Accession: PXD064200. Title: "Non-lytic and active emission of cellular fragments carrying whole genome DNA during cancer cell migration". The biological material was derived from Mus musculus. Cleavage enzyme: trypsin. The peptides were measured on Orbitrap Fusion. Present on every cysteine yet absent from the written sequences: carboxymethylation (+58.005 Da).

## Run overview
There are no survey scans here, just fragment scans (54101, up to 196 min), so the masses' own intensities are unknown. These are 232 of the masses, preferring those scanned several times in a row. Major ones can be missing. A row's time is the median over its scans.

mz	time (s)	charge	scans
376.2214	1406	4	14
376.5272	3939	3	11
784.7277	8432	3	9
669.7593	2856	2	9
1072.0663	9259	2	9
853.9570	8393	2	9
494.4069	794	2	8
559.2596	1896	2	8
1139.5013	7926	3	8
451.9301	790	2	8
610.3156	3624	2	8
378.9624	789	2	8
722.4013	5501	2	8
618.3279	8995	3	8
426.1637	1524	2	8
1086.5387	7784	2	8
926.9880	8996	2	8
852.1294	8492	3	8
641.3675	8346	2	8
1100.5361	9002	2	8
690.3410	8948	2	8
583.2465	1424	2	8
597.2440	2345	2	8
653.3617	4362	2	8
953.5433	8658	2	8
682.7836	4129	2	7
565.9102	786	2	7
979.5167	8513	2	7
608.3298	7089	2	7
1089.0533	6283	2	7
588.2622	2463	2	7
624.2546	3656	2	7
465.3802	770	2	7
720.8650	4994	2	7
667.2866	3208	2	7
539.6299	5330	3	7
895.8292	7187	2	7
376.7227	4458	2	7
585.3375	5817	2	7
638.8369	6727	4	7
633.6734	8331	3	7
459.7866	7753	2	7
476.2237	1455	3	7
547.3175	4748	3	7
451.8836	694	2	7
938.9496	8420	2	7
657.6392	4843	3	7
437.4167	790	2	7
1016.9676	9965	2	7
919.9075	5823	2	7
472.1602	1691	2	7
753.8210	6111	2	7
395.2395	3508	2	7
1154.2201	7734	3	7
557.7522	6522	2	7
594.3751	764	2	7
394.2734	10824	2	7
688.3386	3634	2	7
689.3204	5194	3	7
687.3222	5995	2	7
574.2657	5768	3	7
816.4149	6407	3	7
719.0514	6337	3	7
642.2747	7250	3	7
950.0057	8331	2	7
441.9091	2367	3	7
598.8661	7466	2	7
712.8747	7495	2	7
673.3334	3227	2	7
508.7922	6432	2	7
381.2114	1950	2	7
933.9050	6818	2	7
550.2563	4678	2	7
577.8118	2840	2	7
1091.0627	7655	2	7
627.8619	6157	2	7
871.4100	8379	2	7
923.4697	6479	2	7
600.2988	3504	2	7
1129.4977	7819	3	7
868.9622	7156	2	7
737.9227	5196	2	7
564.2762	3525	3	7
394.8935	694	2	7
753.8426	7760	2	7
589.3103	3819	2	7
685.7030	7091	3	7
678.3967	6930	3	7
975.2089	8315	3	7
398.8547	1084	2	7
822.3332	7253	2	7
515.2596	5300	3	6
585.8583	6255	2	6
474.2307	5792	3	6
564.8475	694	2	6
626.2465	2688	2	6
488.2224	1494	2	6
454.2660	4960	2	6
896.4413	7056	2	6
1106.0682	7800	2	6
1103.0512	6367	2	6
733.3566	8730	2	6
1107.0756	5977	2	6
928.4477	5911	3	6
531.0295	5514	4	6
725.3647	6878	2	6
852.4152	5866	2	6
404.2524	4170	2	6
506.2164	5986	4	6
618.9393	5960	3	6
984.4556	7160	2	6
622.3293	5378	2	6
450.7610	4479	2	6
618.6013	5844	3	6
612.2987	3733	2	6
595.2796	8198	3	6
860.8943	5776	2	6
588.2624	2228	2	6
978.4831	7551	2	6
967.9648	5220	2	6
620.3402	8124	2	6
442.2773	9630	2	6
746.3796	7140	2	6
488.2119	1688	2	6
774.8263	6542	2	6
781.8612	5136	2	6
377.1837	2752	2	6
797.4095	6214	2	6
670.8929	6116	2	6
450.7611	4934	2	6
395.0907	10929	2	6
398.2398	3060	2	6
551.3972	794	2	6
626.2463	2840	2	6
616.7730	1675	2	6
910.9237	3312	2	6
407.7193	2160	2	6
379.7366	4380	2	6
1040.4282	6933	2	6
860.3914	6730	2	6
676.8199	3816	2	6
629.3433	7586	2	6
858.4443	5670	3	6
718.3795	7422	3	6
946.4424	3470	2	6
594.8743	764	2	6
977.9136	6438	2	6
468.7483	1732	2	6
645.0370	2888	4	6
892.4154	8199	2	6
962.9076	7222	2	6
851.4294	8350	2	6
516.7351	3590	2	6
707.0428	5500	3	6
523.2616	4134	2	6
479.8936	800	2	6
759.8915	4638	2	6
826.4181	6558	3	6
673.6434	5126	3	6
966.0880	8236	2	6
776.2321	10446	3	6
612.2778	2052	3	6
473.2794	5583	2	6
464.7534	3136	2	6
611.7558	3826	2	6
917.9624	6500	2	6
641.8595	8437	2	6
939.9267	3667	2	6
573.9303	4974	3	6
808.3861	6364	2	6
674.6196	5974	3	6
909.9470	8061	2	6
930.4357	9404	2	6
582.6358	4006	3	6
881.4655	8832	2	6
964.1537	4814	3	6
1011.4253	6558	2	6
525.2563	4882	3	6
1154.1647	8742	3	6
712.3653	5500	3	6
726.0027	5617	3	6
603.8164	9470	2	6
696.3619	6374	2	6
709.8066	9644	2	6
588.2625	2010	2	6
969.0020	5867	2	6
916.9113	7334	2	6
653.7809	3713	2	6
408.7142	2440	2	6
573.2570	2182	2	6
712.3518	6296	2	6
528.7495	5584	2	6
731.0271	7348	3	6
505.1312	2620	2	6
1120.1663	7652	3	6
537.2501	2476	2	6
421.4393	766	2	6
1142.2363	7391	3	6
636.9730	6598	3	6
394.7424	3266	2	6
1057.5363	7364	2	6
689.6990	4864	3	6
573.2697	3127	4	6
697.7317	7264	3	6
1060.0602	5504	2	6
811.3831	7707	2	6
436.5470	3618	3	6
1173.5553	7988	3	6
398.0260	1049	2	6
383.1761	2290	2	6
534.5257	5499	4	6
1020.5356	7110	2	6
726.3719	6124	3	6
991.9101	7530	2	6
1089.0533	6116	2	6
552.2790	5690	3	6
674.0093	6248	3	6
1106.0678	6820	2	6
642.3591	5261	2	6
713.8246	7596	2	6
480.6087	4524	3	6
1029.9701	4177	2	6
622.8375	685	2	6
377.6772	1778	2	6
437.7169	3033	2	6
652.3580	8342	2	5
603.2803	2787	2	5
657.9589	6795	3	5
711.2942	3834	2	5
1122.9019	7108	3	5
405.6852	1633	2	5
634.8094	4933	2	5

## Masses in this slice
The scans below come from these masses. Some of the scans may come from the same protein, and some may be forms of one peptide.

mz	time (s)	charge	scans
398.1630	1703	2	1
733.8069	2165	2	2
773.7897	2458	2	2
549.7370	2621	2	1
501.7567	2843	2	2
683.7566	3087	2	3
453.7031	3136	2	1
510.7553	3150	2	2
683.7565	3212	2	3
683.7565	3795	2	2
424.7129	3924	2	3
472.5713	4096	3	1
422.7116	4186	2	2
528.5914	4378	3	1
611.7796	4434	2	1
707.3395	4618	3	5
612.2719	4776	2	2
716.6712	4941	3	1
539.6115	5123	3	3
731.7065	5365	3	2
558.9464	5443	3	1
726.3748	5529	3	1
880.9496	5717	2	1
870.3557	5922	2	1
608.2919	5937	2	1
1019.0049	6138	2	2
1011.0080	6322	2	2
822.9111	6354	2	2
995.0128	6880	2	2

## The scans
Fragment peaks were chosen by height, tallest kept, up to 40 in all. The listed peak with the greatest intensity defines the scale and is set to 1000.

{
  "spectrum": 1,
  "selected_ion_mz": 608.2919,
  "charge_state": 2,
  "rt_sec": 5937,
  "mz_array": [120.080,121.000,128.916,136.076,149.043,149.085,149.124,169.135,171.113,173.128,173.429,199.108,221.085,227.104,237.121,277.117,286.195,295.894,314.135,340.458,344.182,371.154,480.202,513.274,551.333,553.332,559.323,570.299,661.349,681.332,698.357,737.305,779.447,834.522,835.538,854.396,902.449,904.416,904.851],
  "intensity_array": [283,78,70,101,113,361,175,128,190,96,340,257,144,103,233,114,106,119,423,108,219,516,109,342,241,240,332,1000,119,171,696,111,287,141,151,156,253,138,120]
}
Ranking: {"(fo)-GLDGFQGPSGPR": 0.90}
Protein: Collagen alpha-2(IV) chain (Col4a2, P08122)
Peak identities: y5 = 513.274; y6 = 570.299; y7 = 698.357; y9 = 902.449; b2 = 199.108; b3 = 314.135; b4 = 371.154; y7-NH3 = 681.332; a2 = 171.113; imm. F = 120.080

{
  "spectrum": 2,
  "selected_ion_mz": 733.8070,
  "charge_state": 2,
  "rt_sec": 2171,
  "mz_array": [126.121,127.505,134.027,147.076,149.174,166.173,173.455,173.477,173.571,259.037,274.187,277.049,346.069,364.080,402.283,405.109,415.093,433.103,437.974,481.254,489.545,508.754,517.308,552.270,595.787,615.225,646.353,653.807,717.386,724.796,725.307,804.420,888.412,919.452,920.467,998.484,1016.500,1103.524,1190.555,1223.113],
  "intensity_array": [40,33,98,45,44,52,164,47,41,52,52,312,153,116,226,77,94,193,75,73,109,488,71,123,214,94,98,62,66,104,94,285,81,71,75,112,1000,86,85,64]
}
Ranking: {"CDSSPDSAEDVRK": 0.99}
Protein: Alpha-2-HS-glycoprotein (AHSG, P12763, Bos taurus), a common contaminant
Peak identities: y3 = 402.283; y4 = 517.308; y5 = 646.353; y6 = 717.386; y7 = 804.420; y8 = 919.452; y9 = 1016.500; y9(2+) = 508.754; y10 = 1103.524; y10(2+) = 552.270; y11 = 1190.555; y11(2+) = 595.787; b2 = 277.049; b3 = 364.080; y9-H2O = 998.484; b2-H2O = 259.037; b3-H2O = 346.069; b4-H2O = 433.103; a1 = 134.027; p-H2O(2+) = 724.796; internal-PDSAED = 615.225

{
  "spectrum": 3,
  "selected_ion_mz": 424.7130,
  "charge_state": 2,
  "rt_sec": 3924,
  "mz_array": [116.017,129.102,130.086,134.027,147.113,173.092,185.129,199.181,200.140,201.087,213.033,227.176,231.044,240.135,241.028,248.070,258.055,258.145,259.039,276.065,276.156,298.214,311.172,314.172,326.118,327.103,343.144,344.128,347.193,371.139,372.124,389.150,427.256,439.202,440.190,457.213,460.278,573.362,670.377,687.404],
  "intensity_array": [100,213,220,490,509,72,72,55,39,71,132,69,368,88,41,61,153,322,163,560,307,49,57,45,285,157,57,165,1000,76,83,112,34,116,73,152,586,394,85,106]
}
Ranking: {"CNLLAEK": 0.99}
Protein: Alpha-2-HS-glycoprotein (AHSG, P12763, Bos taurus), a common contaminant
Peak identities: y1 = 147.113; y2 = 276.156; y3 = 347.193; y4 = 460.278; y5 = 573.362; y6 = 687.404; b2 = 276.065; b3 = 389.150; y1-H2O = 129.102; y1-NH3 = 130.086; y2-H2O = 258.145; y6-NH3 = 670.377; b2-H2O = 258.055; b2-NH3 = 259.039; b3-H2O = 371.139; b3-NH3 = 372.124; a1 = 134.027; a2 = 248.070; internal-AE-CO = 173.092; internal-LA = 185.129; internal-LL-CO = 199.181; internal-AE = 201.087; internal-LL = 227.176; internal-LLA = 298.214; internal-LAE = 314.172; internal-LLAE = 427.256

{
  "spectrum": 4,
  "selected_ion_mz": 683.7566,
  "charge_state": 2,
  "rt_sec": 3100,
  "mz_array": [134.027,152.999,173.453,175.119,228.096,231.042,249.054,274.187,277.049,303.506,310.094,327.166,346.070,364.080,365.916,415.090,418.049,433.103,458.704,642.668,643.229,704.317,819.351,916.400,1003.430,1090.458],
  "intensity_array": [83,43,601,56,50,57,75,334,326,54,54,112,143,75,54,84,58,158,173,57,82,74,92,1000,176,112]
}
Relative to scan 2, the neutral mass is about 100.10 Da lighter. Recurring here: that scan's b2 and b3. Moved by the same mass, divided by the ion's charge: that scan's y7 to 704.317 (y6 here), y8 to 819.351 (y7 here), y9 to 916.400 (y8 here), y9(2+) to 458.704 (y8(2+) here), y10 to 1003.430 (y9 here).
Ranking: {"CDSSPDS(fo)AEDVR": 0.85, "none of these": 0.15}
Protein: Alpha-2-HS-glycoprotein (AHSG, P12763, Bos taurus), a common contaminant
Peak identities: y1 = 175.119; y2 = 274.187; y6 = 704.317; y7 = 819.351; y8 = 916.400; y8(2+) = 458.704; y9 = 1003.430; y10 = 1090.458; b2 = 277.049; b3 = 364.080; b3-H2O = 346.070; b4-H2O = 433.103; a1 = 134.027; a2 = 249.054

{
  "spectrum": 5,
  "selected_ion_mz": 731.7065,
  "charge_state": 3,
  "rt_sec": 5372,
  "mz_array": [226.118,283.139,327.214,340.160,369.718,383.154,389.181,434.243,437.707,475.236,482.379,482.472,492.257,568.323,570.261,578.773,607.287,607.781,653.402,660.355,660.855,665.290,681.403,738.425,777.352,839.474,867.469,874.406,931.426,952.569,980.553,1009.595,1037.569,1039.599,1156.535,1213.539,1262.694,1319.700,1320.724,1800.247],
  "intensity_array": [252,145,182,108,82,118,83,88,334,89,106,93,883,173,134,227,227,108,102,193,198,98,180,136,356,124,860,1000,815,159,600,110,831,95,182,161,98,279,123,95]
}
Ranking: {"RGLP(ox)GALGEIGPQGPP(ox)GDP(ox)GFR": 0.70, "none of these": 0.30}
Protein: Collagen alpha-2(IV) chain (Col4a2, P08122), if the peptide is right
Peak identities: y4 = 492.257; y5 = 607.287; y7 = 777.352; y7(2+) = 389.181; y8 = 874.406; y8(2+) = 437.707; y9 = 931.426; y11 = 1156.535; y11(2+) = 578.773; b3 = 327.214; b6 = 568.323; b7 = 681.403; b8 = 738.425; b8(2+) = 369.718; b9 = 867.469; b9(2+) = 434.243; b10 = 980.553; b11 = 1037.569; b13 = 1262.694; b14 = 1319.700; b14(2+) = 660.355; y4-NH3 = 475.236; y11-NH3(2+) = 570.261; a9 = 839.474; internal-PQ = 226.118; internal-GPQ = 283.139; internal-GPQG = 340.160; internal-PP(ox)GD = 383.154; b14(2+) iso1 = 660.855

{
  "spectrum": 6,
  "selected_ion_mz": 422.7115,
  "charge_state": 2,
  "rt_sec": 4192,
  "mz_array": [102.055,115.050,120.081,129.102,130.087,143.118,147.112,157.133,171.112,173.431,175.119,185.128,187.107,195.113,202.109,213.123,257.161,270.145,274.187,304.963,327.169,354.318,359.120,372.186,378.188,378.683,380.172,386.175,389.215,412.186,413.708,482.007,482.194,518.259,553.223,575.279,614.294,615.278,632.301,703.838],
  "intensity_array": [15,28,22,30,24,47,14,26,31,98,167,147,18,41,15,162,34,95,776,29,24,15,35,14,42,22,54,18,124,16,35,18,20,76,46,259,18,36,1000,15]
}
Ranking: {"(fo)-ALGGEDVR": 0.80, "none of these": 0.20}
Protein: Alpha-2-HS-glycoprotein (AHSG, P12763, Bos taurus), a common contaminant, if the peptide is right
Peak identities: y1 = 175.119; y2 = 274.187; y3 = 389.215; y4 = 518.259; y5 = 575.279; y6 = 632.301; b2 = 213.123; b3 = 270.145; b4 = 327.169; y2-NH3 = 257.161; y3-NH3 = 372.186; y6-H2O = 614.294; y6-NH3 = 615.278; b2-H2O = 195.113; b6-H2O = 553.223; a2 = 185.128; p-H2O(2+) = 413.708; internal-GG = 115.050; internal-LG-CO = 143.118; internal-LG = 171.112; internal-GGED = 359.120; imm. E = 102.055

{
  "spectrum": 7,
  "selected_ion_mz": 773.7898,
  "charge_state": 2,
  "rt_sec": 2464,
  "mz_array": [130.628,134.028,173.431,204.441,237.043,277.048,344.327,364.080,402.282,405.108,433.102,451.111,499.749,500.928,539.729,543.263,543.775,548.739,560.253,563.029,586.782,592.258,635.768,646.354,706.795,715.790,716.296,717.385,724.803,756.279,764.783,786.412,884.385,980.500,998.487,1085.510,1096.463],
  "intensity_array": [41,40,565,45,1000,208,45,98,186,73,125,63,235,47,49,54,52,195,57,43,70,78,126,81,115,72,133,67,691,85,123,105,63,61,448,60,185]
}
Relative to scan 2, the neutral mass is about 79.97 Da heavier. The peaks in common include that scan's b2, b3, y3, y5 and y6. Shifted by that mass, divided by the ion's charge: that scan's y7 to 884.385, y9 to 1096.463, y9(2+) to 548.739, y10(2+) to 592.258, y11(2+) to 635.768.
Ranking: {"CDSSPDS(ph)AEDVRK": 0.99}
Protein: Alpha-2-HS-glycoprotein (AHSG, P12763, Bos taurus), a common contaminant
Peak identities: y3 = 402.282; y5 = 646.354; y6 = 717.385; y7 = 884.385; y9 = 1096.463; y9(2+) = 548.739; y10(2+) = 592.258; y11(2+) = 635.768; b2 = 277.048; b3 = 364.080; b4 = 451.111; y7-H3PO4 = 786.412; y9-H3PO4 = 998.487; y9-H3PO4(2+) = 499.749; y9-H2O(2+) = 539.729; y10-H3PO4 = 1085.510; y10-H3PO4(2+) = 543.263; y11-H3PO4(2+) = 586.782; b4-H2O = 433.102; a1 = 134.028; p-H3PO4(2+) = 724.803; p-H2O(2+) = 764.783

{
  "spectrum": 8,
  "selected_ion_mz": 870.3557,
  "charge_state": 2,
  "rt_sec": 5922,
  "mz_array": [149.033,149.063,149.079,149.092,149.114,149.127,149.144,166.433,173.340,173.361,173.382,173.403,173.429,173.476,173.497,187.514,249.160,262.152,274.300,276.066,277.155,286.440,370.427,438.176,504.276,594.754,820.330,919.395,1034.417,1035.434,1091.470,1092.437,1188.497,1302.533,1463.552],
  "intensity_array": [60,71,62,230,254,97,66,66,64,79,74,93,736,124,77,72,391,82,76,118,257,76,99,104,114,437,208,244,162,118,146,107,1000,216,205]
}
Ranking: {"LYCNPGDVCYYASR": 0.99}
Protein: Collagen alpha-2(IV) chain (Col4a2, P08122)
Peak identities: y2 = 262.152; y6 = 820.330; y7 = 919.395; y8 = 1034.417; y10 = 1188.497; y10(2+) = 594.754; y11 = 1302.533; y12 = 1463.552; b2 = 277.155; b3 = 438.176; a2 = 249.160; internal-CN = 276.066

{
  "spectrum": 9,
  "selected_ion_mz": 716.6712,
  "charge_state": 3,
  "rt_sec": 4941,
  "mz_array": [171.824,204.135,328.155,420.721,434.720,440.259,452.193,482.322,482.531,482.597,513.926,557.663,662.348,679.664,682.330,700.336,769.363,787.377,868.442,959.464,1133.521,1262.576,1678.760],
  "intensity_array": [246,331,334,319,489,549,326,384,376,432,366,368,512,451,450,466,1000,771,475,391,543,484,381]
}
Ranking: {"HTFSGVASVESSS(fo)GEAFHVGK": 0.30, "none of these": 0.70}
Protein: Alpha-2-HS-glycoprotein (AHSG, P12763, Bos taurus), a common contaminant, if the peptide is right
Peak identities: y2 = 204.135; y4 = 440.259; y9 = 959.464; y11 = 1133.521; y12 = 1262.576; b7 = 700.336; b8 = 787.377; b7-H2O = 682.330; b8-H2O = 769.363; b9-H2O = 868.442; b9-H2O(2+) = 434.720

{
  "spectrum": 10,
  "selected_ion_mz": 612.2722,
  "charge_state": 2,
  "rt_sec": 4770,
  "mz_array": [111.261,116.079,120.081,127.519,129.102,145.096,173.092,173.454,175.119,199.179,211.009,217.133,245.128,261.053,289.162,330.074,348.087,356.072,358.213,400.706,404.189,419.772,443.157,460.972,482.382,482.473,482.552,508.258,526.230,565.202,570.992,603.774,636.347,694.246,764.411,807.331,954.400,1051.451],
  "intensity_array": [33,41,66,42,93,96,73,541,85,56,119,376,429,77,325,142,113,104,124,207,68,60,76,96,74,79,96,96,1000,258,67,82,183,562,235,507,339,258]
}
Ranking: {"ATPFIECN(deam)GGR": 0.99}
Protein: Collagen alpha-2(IV) chain (Col4a2, P08122)
Peak identities: y1 = 175.119; y3 = 289.162; y4 = 404.189; y5 = 565.202; y6 = 694.246; y7 = 807.331; y8 = 954.400; y9 = 1051.451; y9(2+) = 526.230; b2 = 173.092; a2 = 145.096; internal-PF-CO = 217.133; internal-PF = 245.128; internal-PFI = 358.213; imm. F = 120.081

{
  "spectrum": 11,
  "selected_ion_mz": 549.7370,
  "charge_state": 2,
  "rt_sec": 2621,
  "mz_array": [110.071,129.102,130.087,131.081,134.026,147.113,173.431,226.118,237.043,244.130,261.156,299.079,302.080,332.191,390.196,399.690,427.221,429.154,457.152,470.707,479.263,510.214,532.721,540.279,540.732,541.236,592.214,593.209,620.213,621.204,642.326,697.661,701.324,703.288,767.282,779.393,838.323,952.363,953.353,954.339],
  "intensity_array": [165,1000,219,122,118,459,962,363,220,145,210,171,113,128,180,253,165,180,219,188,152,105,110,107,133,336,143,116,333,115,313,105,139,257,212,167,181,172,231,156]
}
Ranking: {"GTCHYFANK": 0.99}
Protein: Collagen alpha-2(IV) chain (Col4a2, P08122)
Peak identities: y1 = 147.113; y2 = 261.156; y3 = 332.191; y4 = 479.263; y5 = 642.326; y6 = 779.393; y6(2+) = 390.196; y7(2+) = 470.707; b4 = 457.152; b5 = 620.213; b6 = 767.282; b7 = 838.323; b8 = 952.363; y1-H2O = 129.102; y1-NH3 = 130.087; y2-NH3 = 244.130; b3-H2O = 302.080; a2 = 131.081; a4 = 429.154; p-H2O(2+) = 540.732; internal-CH = 299.079; imm. H = 110.071

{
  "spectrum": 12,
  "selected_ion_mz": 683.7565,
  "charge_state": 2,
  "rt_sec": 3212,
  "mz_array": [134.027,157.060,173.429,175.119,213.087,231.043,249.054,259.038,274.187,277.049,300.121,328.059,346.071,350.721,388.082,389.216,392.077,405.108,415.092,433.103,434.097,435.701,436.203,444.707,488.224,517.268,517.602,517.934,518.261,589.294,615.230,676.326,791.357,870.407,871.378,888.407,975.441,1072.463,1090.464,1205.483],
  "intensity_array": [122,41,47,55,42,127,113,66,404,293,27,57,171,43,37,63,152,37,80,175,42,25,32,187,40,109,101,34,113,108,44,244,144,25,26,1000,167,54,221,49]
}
Same precursor as scan 4, but 2 min later. A modification may sit on another residue here, which would move the fragments between the two sites. Recurring here: scan 4's b2, y1, y2 and y10.
Ranking: {"CDS(fo)SPDSAEDVR": 0.90}
Protein: Alpha-2-HS-glycoprotein (AHSG, P12763, Bos taurus), a common contaminant
Peak identities: y1 = 175.119; y2 = 274.187; y3 = 389.216; y4 = 518.261; y5 = 589.294; y6 = 676.326; y7 = 791.357; y8 = 888.407; y8(2+) = 444.707; y9 = 975.441; y9(2+) = 488.224; y10 = 1090.464; y11 = 1205.483; b2 = 277.049; b3 = 392.077; y8-NH3 = 871.378; y8-H2O(2+) = 435.701; y10-H2O = 1072.463; b2-H2O = 259.038; a1 = 134.027; a2 = 249.054; internal-PD = 213.087; internal-S(fo)SP = 300.121; internal-PDSAED = 615.230

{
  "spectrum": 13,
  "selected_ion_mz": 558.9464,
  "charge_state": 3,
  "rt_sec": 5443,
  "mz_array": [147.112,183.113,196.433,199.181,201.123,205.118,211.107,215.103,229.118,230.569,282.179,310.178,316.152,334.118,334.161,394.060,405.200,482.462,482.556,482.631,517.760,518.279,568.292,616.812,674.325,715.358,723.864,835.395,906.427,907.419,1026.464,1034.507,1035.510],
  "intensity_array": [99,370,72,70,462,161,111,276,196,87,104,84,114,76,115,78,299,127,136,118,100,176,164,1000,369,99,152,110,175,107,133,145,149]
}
Ranking: unknown

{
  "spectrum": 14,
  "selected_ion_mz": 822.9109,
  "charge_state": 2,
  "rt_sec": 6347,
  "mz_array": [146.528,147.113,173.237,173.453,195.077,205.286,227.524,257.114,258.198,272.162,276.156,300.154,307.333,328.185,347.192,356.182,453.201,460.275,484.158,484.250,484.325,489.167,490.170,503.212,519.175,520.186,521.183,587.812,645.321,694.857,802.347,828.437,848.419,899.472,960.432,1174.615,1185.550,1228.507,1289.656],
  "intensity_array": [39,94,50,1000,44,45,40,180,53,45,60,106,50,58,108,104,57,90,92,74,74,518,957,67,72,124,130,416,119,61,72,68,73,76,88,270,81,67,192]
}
Against scan 3, the neutral mass is about 796.40 Da heavier. Shared peaks include scan 3's y1, y2, y3 and y4. Shifted by that mass: that scan's b3 to 1185.550 (b10 here).
Ranking: {"(fo)-EVVDPTKCNLLAEK": 0.80, "none of these": 0.20}
Protein: Alpha-2-HS-glycoprotein (AHSG, P12763, Bos taurus), a common contaminant, if the peptide is right
Peak identities: y1 = 147.113; y2 = 276.156; y3 = 347.192; y4 = 460.275; y7 = 848.419; y10 = 1174.615; y10(2+) = 587.812; y11 = 1289.656; y11(2+) = 645.321; y12(2+) = 694.857; b2 = 257.114; b3 = 356.182; b10 = 1185.550; b4-H2O = 453.201; a3 = 328.185

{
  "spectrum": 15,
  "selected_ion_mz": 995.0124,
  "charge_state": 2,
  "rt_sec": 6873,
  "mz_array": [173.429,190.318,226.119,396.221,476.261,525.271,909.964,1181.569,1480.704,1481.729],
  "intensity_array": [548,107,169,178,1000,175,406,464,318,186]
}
Ranking: {"GLPGALGEIGPQGPPGDPGFR": 0.90}
Protein: Collagen alpha-2(IV) chain (Col4a2, P08122)
Peak identities: y4 = 476.261; y12 = 1181.569; y15 = 1480.704; y19(2+) = 909.964; b5 = 396.221; internal-PQ = 226.119

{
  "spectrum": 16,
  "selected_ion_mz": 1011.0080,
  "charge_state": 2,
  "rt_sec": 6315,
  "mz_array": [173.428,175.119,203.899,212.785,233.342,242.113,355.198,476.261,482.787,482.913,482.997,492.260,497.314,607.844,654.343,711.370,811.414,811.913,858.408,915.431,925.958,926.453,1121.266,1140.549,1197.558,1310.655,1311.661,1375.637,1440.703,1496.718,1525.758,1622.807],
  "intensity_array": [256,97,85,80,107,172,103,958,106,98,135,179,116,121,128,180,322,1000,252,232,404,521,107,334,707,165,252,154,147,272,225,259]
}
Ranking: {"GLP(ox)GALGEIGPQGPP(ox)GDPGFR": 0.35, "none of these": 0.65}
Protein: Collagen alpha-2(IV) chain (Col4a2, P08122), if the peptide is right
Peak identities: y1 = 175.119; y4 = 476.261; y8 = 858.408; y9 = 915.431; y11 = 1140.549; y12 = 1197.558; y13 = 1310.655; y15 = 1496.718; y19(2+) = 925.958; b8 = 711.370; internal-P(ox)GA = 242.113; internal-LP(ox)GA = 355.198; y19(2+) iso1 = 926.453; y13 iso1 = 1311.661

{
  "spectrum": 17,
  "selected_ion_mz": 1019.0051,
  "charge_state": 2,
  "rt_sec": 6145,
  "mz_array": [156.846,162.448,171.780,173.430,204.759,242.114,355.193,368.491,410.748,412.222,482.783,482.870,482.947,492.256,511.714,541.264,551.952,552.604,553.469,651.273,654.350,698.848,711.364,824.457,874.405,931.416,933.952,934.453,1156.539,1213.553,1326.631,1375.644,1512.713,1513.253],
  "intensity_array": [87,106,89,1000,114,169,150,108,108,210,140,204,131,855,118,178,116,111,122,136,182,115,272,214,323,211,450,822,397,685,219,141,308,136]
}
Ranking: {"GLP(ox)GALGEIGPQGPP(ox)GDP(ox)GFR": 0.35, "none of these": 0.65}
Protein: Collagen alpha-2(IV) chain (Col4a2, P08122), if the peptide is right
Peak identities: y4 = 492.256; y8 = 874.405; y9 = 931.416; y11 = 1156.539; y12 = 1213.553; y13 = 1326.631; y15 = 1512.713; y19(2+) = 933.952; b5 = 412.222; b8 = 711.364; b9 = 824.457; internal-P(ox)GA = 242.114; internal-P(ox)GALGE = 541.264; y19(2+) iso1 = 934.453

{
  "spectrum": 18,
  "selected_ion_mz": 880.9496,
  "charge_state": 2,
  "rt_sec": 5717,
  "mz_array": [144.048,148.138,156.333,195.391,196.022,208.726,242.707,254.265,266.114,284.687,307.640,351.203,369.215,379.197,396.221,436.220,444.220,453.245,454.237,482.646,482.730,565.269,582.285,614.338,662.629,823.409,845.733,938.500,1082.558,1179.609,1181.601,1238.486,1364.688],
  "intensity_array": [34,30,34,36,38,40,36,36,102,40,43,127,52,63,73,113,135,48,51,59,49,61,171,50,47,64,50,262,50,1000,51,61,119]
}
Ranking: {"EGPLGQPGSPGLGGLPGDR": 0.90}
Protein: Collagen alpha-2(IV) chain (Col4a2, P08122)
Peak identities: y4 = 444.220; y10 = 938.500; y12 = 1082.558; y13 = 1179.609; y15 = 1364.688; b5 = 454.237; b6 = 582.285; b3-H2O = 266.114; b4-H2O = 379.197; b5-H2O = 436.220; b6-NH3 = 565.269; internal-PLGQ = 396.221

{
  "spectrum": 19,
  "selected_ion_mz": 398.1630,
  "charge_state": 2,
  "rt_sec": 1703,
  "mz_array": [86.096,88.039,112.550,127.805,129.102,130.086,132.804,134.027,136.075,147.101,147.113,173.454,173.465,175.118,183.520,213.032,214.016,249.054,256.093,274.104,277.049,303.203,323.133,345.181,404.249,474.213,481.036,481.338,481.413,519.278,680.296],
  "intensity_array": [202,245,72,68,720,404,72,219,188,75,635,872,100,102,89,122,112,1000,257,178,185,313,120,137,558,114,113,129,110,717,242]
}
Ranking: {"DCDTGVK": 0.98}
Protein: Collagen alpha-2(IV) chain (Col4a2, P08122)
Peak identities: y1 = 147.113; y3 = 303.203; y4 = 404.249; y5 = 519.278; y6 = 680.296; b2 = 277.049; y1-H2O = 129.102; y1-NH3 = 130.086; a1 = 88.039; a2 = 249.054; internal-DTG-H2O = 256.093; internal-DTG = 274.104

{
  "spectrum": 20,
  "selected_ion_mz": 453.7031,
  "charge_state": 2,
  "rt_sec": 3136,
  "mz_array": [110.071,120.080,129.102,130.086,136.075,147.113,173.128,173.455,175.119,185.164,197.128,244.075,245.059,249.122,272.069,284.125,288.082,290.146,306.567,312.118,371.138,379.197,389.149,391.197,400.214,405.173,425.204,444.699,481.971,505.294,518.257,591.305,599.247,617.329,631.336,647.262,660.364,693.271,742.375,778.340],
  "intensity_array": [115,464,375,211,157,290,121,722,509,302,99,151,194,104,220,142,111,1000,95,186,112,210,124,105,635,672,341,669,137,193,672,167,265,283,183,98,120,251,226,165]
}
Ranking: {"QCVIDDR": 0.99}
Protein: Ras-related protein R-Ras2 (Rras2, P62071)
Peak identities: y1 = 175.119; y2 = 290.146; y3 = 405.173; y4 = 518.257; y5 = 617.329; y6 = 778.340; b3 = 389.149; b2-H2O = 272.069; b3-H2O = 371.138; b5-H2O = 599.247; p-H2O(2+) = 444.699

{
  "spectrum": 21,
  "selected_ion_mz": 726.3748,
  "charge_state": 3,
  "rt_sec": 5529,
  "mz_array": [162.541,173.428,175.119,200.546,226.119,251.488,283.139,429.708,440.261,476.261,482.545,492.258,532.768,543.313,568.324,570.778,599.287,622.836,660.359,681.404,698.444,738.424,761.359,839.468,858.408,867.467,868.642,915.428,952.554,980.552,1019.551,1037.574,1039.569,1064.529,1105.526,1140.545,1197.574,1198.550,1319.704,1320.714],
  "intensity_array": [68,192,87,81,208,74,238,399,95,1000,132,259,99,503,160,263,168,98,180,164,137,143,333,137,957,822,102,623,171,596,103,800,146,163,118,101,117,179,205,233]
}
Ranking: {"RGLP(ox)GALGEIGPQGPP(ox)GDPGFR": 0.60, "RGLP(ox)GALGEIGPQGPPGDP(ox)GFR": 0.10, "none of these": 0.30}
Protein: Collagen alpha-2(IV) chain (Col4a2, P08122), if the peptide is right
Peak identities for the first candidate: y1 = 175.119; y4 = 476.261; y7 = 761.359; y8 = 858.408; y8(2+) = 429.708; y9 = 915.428; y11 = 1140.545; y11(2+) = 570.778; y12 = 1197.574; y12(2+) = 599.287; b4 = 440.261; b6 = 568.324; b7 = 681.404; b8 = 738.424; b9 = 867.467; b10 = 980.552; b11 = 1037.574; b14 = 1319.704; b14(2+) = 660.359; b11-H2O = 1019.551; b13-H2O(2+) = 622.836; a9 = 839.468; a10 = 952.554; internal-PQ = 226.119; internal-GPQ = 283.139; b14 iso1 = 1320.714

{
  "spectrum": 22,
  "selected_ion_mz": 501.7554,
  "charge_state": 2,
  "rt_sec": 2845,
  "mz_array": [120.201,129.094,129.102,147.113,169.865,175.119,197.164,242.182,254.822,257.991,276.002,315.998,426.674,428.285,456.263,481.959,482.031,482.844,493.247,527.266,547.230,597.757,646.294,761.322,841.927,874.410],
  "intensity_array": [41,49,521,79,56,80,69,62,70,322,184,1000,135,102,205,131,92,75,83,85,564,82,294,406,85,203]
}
Ranking: {"KLDVPCGGR": 0.99}
Protein: Collagen alpha-2(IV) chain (Col4a2, P08122)
Peak identities: y1 = 175.119; y5 = 547.230; y6 = 646.294; y7 = 761.322; y8 = 874.410; b2 = 242.182; p-NH3(2+) = 493.247

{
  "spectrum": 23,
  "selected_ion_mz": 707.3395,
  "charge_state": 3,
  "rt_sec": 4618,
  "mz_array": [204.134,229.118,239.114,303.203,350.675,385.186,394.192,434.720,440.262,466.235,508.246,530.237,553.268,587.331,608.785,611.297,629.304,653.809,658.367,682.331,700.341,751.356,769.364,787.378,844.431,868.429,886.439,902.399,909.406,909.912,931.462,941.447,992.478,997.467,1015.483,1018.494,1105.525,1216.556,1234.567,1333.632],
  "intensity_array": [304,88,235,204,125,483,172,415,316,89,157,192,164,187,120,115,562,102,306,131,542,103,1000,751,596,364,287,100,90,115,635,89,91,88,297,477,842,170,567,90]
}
Ranking: {"HTFSGVASVESSSGEAFHVGK": 0.99}
Protein: Alpha-2-HS-glycoprotein (AHSG, P12763, Bos taurus), a common contaminant
Peak identities: y2 = 204.134; y3 = 303.203; y4 = 440.262; y5 = 587.331; y6 = 658.367; y8 = 844.431; y9 = 931.462; y9(2+) = 466.235; y10 = 1018.494; y11 = 1105.525; y11(2+) = 553.268; y12 = 1234.567; y13 = 1333.632; y19(2+) = 941.447; b2 = 239.114; b5 = 530.237; b6 = 629.304; b7 = 700.341; b7(2+) = 350.675; b8 = 787.378; b8(2+) = 394.192; b9 = 886.439; b10 = 1015.483; b10(2+) = 508.246; b18(2+) = 909.406; y12-H2O = 1216.556; y12-H2O(2+) = 608.785; b6-H2O = 611.297; b7-H2O = 682.331; b8-H2O = 769.364; b8-H2O(2+) = 385.186; b9-H2O = 868.429; b9-H2O(2+) = 434.720; b10-H2O = 997.467; internal-VE = 229.118; b18(2+) iso1 = 909.912

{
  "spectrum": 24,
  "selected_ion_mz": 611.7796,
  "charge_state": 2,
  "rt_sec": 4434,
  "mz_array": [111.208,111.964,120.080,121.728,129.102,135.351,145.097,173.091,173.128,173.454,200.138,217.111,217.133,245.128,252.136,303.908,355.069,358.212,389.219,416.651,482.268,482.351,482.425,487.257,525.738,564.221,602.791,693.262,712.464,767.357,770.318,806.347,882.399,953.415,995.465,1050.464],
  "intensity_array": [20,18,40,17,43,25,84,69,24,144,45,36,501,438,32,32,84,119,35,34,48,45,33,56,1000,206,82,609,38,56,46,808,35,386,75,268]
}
Relative to scan 10, this peptide measures about 0.99 Da lighter. Recurring here: scan 10's b2. Moved by the same mass: scan 10's y5 to 564.221, y6 to 693.262, y7 to 806.347, y8 to 953.415, y9 to 1050.464.
Ranking: {"ATPFIECNGGR": 0.99}
Protein: Collagen alpha-2(IV) chain (Col4a2, P08122)
Peak identities: y5 = 564.221; y6 = 693.262; y7 = 806.347; y8 = 953.415; y9 = 1050.464; y9(2+) = 525.738; b2 = 173.091; b3-H2O = 252.136; a2 = 145.097; internal-PF-CO = 217.133; internal-PF = 245.128; internal-PFI = 358.212; internal-PFIE = 487.257; imm. F = 120.080

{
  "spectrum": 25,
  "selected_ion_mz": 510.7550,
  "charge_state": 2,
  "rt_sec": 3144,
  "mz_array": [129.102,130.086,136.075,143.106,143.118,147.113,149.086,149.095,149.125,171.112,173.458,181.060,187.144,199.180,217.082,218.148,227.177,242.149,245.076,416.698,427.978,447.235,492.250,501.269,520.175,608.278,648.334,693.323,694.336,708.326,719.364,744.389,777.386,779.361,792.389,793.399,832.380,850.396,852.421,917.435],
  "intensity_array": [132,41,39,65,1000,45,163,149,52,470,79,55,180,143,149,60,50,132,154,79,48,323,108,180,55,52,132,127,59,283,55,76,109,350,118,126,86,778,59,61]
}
Ranking: {"AVAATDCIAK": 0.99}
Protein: Alpha-2-HS-glycoprotein (AHSG, P12763, Bos taurus), a common contaminant
Peak identities: y1 = 147.113; y2 = 218.148; y4 = 492.250; y6 = 708.326; y7 = 779.361; y8 = 850.396; b2 = 171.112; b3 = 242.149; y1-H2O = 129.102; y1-NH3 = 130.086; y8-H2O = 832.380; y8-H2O(2+) = 416.698; a2 = 143.118; internal-TD = 217.082

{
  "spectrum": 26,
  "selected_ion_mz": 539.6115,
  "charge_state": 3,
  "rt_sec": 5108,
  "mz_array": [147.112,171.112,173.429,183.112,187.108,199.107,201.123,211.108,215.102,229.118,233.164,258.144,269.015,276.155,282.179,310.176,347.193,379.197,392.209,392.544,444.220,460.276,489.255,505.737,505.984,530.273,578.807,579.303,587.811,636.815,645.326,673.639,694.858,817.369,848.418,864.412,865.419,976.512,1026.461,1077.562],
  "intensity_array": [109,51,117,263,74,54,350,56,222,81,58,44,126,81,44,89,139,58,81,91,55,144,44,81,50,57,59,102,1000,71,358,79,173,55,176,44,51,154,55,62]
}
Compared with scan 3, the neutral mass is about 768.40 Da heavier. Recurring here: that scan's y1, y2, y3 and y4.
Ranking: {"EVVDPTKCNLLAEK": 0.99}
Protein: Alpha-2-HS-glycoprotein (AHSG, P12763, Bos taurus), a common contaminant
Peak identities: y1 = 147.112; y2 = 276.155; y3 = 347.193; y4 = 460.276; y7 = 848.418; y8 = 976.512; y9 = 1077.562; y10(2+) = 587.811; y11(2+) = 645.326; y12(2+) = 694.858; b2 = 229.118; y2-H2O = 258.144; y9-H2O(2+) = 530.273; y10-H2O(2+) = 578.807; y10-NH3(2+) = 579.303; y11-NH3(2+) = 636.815; b2-H2O = 211.108; b3-H2O = 310.176; b9-H2O = 1026.461; a2 = 201.123; internal-PT-CO = 171.112; internal-VD-CO = 187.108; internal-PT = 199.107; internal-VD = 215.102

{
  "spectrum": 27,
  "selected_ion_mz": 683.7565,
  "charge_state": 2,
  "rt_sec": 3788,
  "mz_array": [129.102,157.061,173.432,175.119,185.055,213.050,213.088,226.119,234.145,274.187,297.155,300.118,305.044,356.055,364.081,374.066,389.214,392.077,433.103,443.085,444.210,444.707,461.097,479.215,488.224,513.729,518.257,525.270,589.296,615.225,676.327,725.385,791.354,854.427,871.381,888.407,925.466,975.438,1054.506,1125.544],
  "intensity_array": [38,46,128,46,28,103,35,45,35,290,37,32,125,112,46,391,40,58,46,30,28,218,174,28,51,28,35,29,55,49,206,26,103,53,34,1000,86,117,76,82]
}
Same precursor as scan 12, but 10 min later. A modification may sit on another residue here, which would move the fragments between the two sites. Shared peaks include scan 12's y4, y5, y6, y7, y8, y8(2+), y9 and y9(2+).
Ranking: {"(fo)-CDSSPDSAEDVR": 0.90}
Protein: Alpha-2-HS-glycoprotein (AHSG, P12763, Bos taurus), a common contaminant
Peak identities: y1 = 175.119; y2 = 274.187; y3 = 389.214; y4 = 518.257; y5 = 589.296; y6 = 676.327; y7 = 791.354; y8 = 888.407; y8(2+) = 444.707; y9 = 975.438; y9(2+) = 488.224; b2 = 305.044; b3 = 392.077; y8-NH3 = 871.381; y9-H2O(2+) = 479.215; b3-H2O = 374.066; b4-H2O = 461.097; a3 = 364.081; internal-PD = 213.088; internal-SPD = 300.118; internal-PDSAED = 615.225

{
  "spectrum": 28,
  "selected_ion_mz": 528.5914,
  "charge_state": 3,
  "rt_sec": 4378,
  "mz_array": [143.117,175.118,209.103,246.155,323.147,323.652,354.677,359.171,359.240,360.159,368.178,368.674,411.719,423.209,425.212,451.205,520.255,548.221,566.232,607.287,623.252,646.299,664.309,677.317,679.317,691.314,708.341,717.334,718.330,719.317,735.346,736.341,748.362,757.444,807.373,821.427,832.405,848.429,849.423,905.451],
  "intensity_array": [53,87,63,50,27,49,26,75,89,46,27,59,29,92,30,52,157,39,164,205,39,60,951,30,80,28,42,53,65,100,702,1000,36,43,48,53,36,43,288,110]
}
Ranking: {"AHNQDLGLAGSCLAR": 0.99}
Protein: Collagen alpha-2(IV) chain (Col4a2, P08122)
Peak identities: y1 = 175.118; y2 = 246.155; y3 = 359.240; y4 = 520.255; y5 = 607.287; y6 = 664.309; y7 = 735.346; y7(2+) = 368.178; y8 = 848.429; y9 = 905.451; b2 = 209.103; b3 = 323.147; b4 = 451.205; b5 = 566.232; b6 = 679.317; b7 = 736.341; b7(2+) = 368.674; b8 = 849.423; b8(2+) = 425.212; y6-H2O = 646.299; y6-H2O(2+) = 323.652; y7-H2O = 717.334; y7-H2O(2+) = 359.171; b5-H2O = 548.221; b7-H2O = 718.330; b7-NH3 = 719.317; b7-NH3(2+) = 360.159; a4 = 423.209; a7 = 708.341; a8 = 821.427

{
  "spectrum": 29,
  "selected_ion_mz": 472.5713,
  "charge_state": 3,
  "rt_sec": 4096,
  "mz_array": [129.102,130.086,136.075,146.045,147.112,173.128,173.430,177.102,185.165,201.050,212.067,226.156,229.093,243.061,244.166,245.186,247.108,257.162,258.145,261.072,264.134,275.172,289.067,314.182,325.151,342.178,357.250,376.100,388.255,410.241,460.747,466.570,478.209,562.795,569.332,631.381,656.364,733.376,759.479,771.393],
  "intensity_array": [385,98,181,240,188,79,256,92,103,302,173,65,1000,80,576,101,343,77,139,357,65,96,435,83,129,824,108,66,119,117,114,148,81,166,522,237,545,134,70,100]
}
Ranking: {"QYGFCKGSVIQK": 0.99}
Protein: Alpha-2-HS-glycoprotein (AHSG, P12763, Bos taurus), a common contaminant
Peak identities: y1 = 147.112; y2 = 275.172; y3 = 388.255; y4(2+) = 244.166; y6 = 631.381; y7 = 759.479; y8(2+) = 460.747; y10(2+) = 562.795; y1-H2O = 129.102; y1-NH3 = 130.086; y2-H2O = 257.162; y2-NH3 = 258.145; b4-H2O = 478.209; a2 = 264.134; p-H2O(3+) = 466.570; imm. Y = 136.075

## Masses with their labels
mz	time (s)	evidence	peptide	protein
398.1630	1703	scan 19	DCDTGVK	Col4a2
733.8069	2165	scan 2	CDSSPDSAEDVRK	AHSG of Bos taurus, a contaminant
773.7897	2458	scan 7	CDSSPDS(ph)AEDVRK	AHSG of Bos taurus, a contaminant
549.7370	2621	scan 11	GTCHYFANK	Col4a2
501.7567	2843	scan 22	KLDVPCGGR	Col4a2
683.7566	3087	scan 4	CDSSPDS(fo)AEDVR	AHSG of Bos taurus, a contaminant
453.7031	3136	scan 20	QCVIDDR	Rras2
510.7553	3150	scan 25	AVAATDCIAK	AHSG of Bos taurus, a contaminant
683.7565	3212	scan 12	CDS(fo)SPDSAEDVR	AHSG of Bos taurus, a contaminant
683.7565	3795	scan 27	(fo)-CDSSPDSAEDVR	AHSG of Bos taurus, a contaminant
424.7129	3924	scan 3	CNLLAEK	AHSG of Bos taurus, a contaminant
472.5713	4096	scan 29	QYGFCKGSVIQK	AHSG of Bos taurus, a contaminant
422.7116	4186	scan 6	(fo)-ALGGEDVR (uncertain)	AHSG of Bos taurus, a contaminant, if the peptide is right
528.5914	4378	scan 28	AHNQDLGLAGSCLAR	Col4a2
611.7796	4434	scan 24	ATPFIECNGGR	Col4a2
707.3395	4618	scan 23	HTFSGVASVESSSGEAFHVGK	AHSG of Bos taurus, a contaminant
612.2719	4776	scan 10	ATPFIECN(deam)GGR	Col4a2
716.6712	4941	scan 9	HTFSGVASVESSS(fo)GEAFHVGK (only a guess)	AHSG of Bos taurus, a contaminant, if the peptide is right
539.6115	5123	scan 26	EVVDPTKCNLLAEK	AHSG of Bos taurus, a contaminant
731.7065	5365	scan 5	RGLP(ox)GALGEIGPQGPP(ox)GDP(ox)GFR (uncertain)	Col4a2, if the peptide is right
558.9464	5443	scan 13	unassigned	-
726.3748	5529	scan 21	RGLP(ox)GALGEIGPQGPP(ox)GDPGFR (uncertain)	Col4a2, if the peptide is right
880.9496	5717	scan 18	EGPLGQPGSPGLGGLPGDR	Col4a2
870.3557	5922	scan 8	LYCNPGDVCYYASR	Col4a2
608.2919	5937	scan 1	(fo)-GLDGFQGPSGPR	Col4a2
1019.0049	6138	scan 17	GLP(ox)GALGEIGPQGPP(ox)GDP(ox)GFR (only a guess)	Col4a2, if the peptide is right
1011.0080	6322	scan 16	GLP(ox)GALGEIGPQGPP(ox)GDPGFR (only a guess)	Col4a2, if the peptide is right
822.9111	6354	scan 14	(fo)-EVVDPTKCNLLAEK (uncertain)	AHSG of Bos taurus, a contaminant, if the peptide is right
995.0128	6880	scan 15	GLPGALGEIGPQGPPGDPGFR	Col4a2

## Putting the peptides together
- Scans 1, 8, 10, 11, 15, 18, 19, 22, 24 and 28: 9 peptides of Collagen alpha-2(IV) chain (Col4a2, P08122). These scans cover residues 37-45, 321-332, 655-661, 845-863, 1406-1426, 1521-1535, 1542-1555 and 1647-1666 of its 1707 residues. Scans 5, 16, 17 and 21 may belong here too.
- Scans 2, 3, 4, 7, 12, 23, 25, 26, 27 and 29: 7 peptides of Alpha-2-HS-glycoprotein (AHSG, P12763, Bos taurus), a common contaminant. These scans cover residues 132-144, 202-237 and 313-333 of its 359 residues. Scans 6, 9 and 14 may belong here too.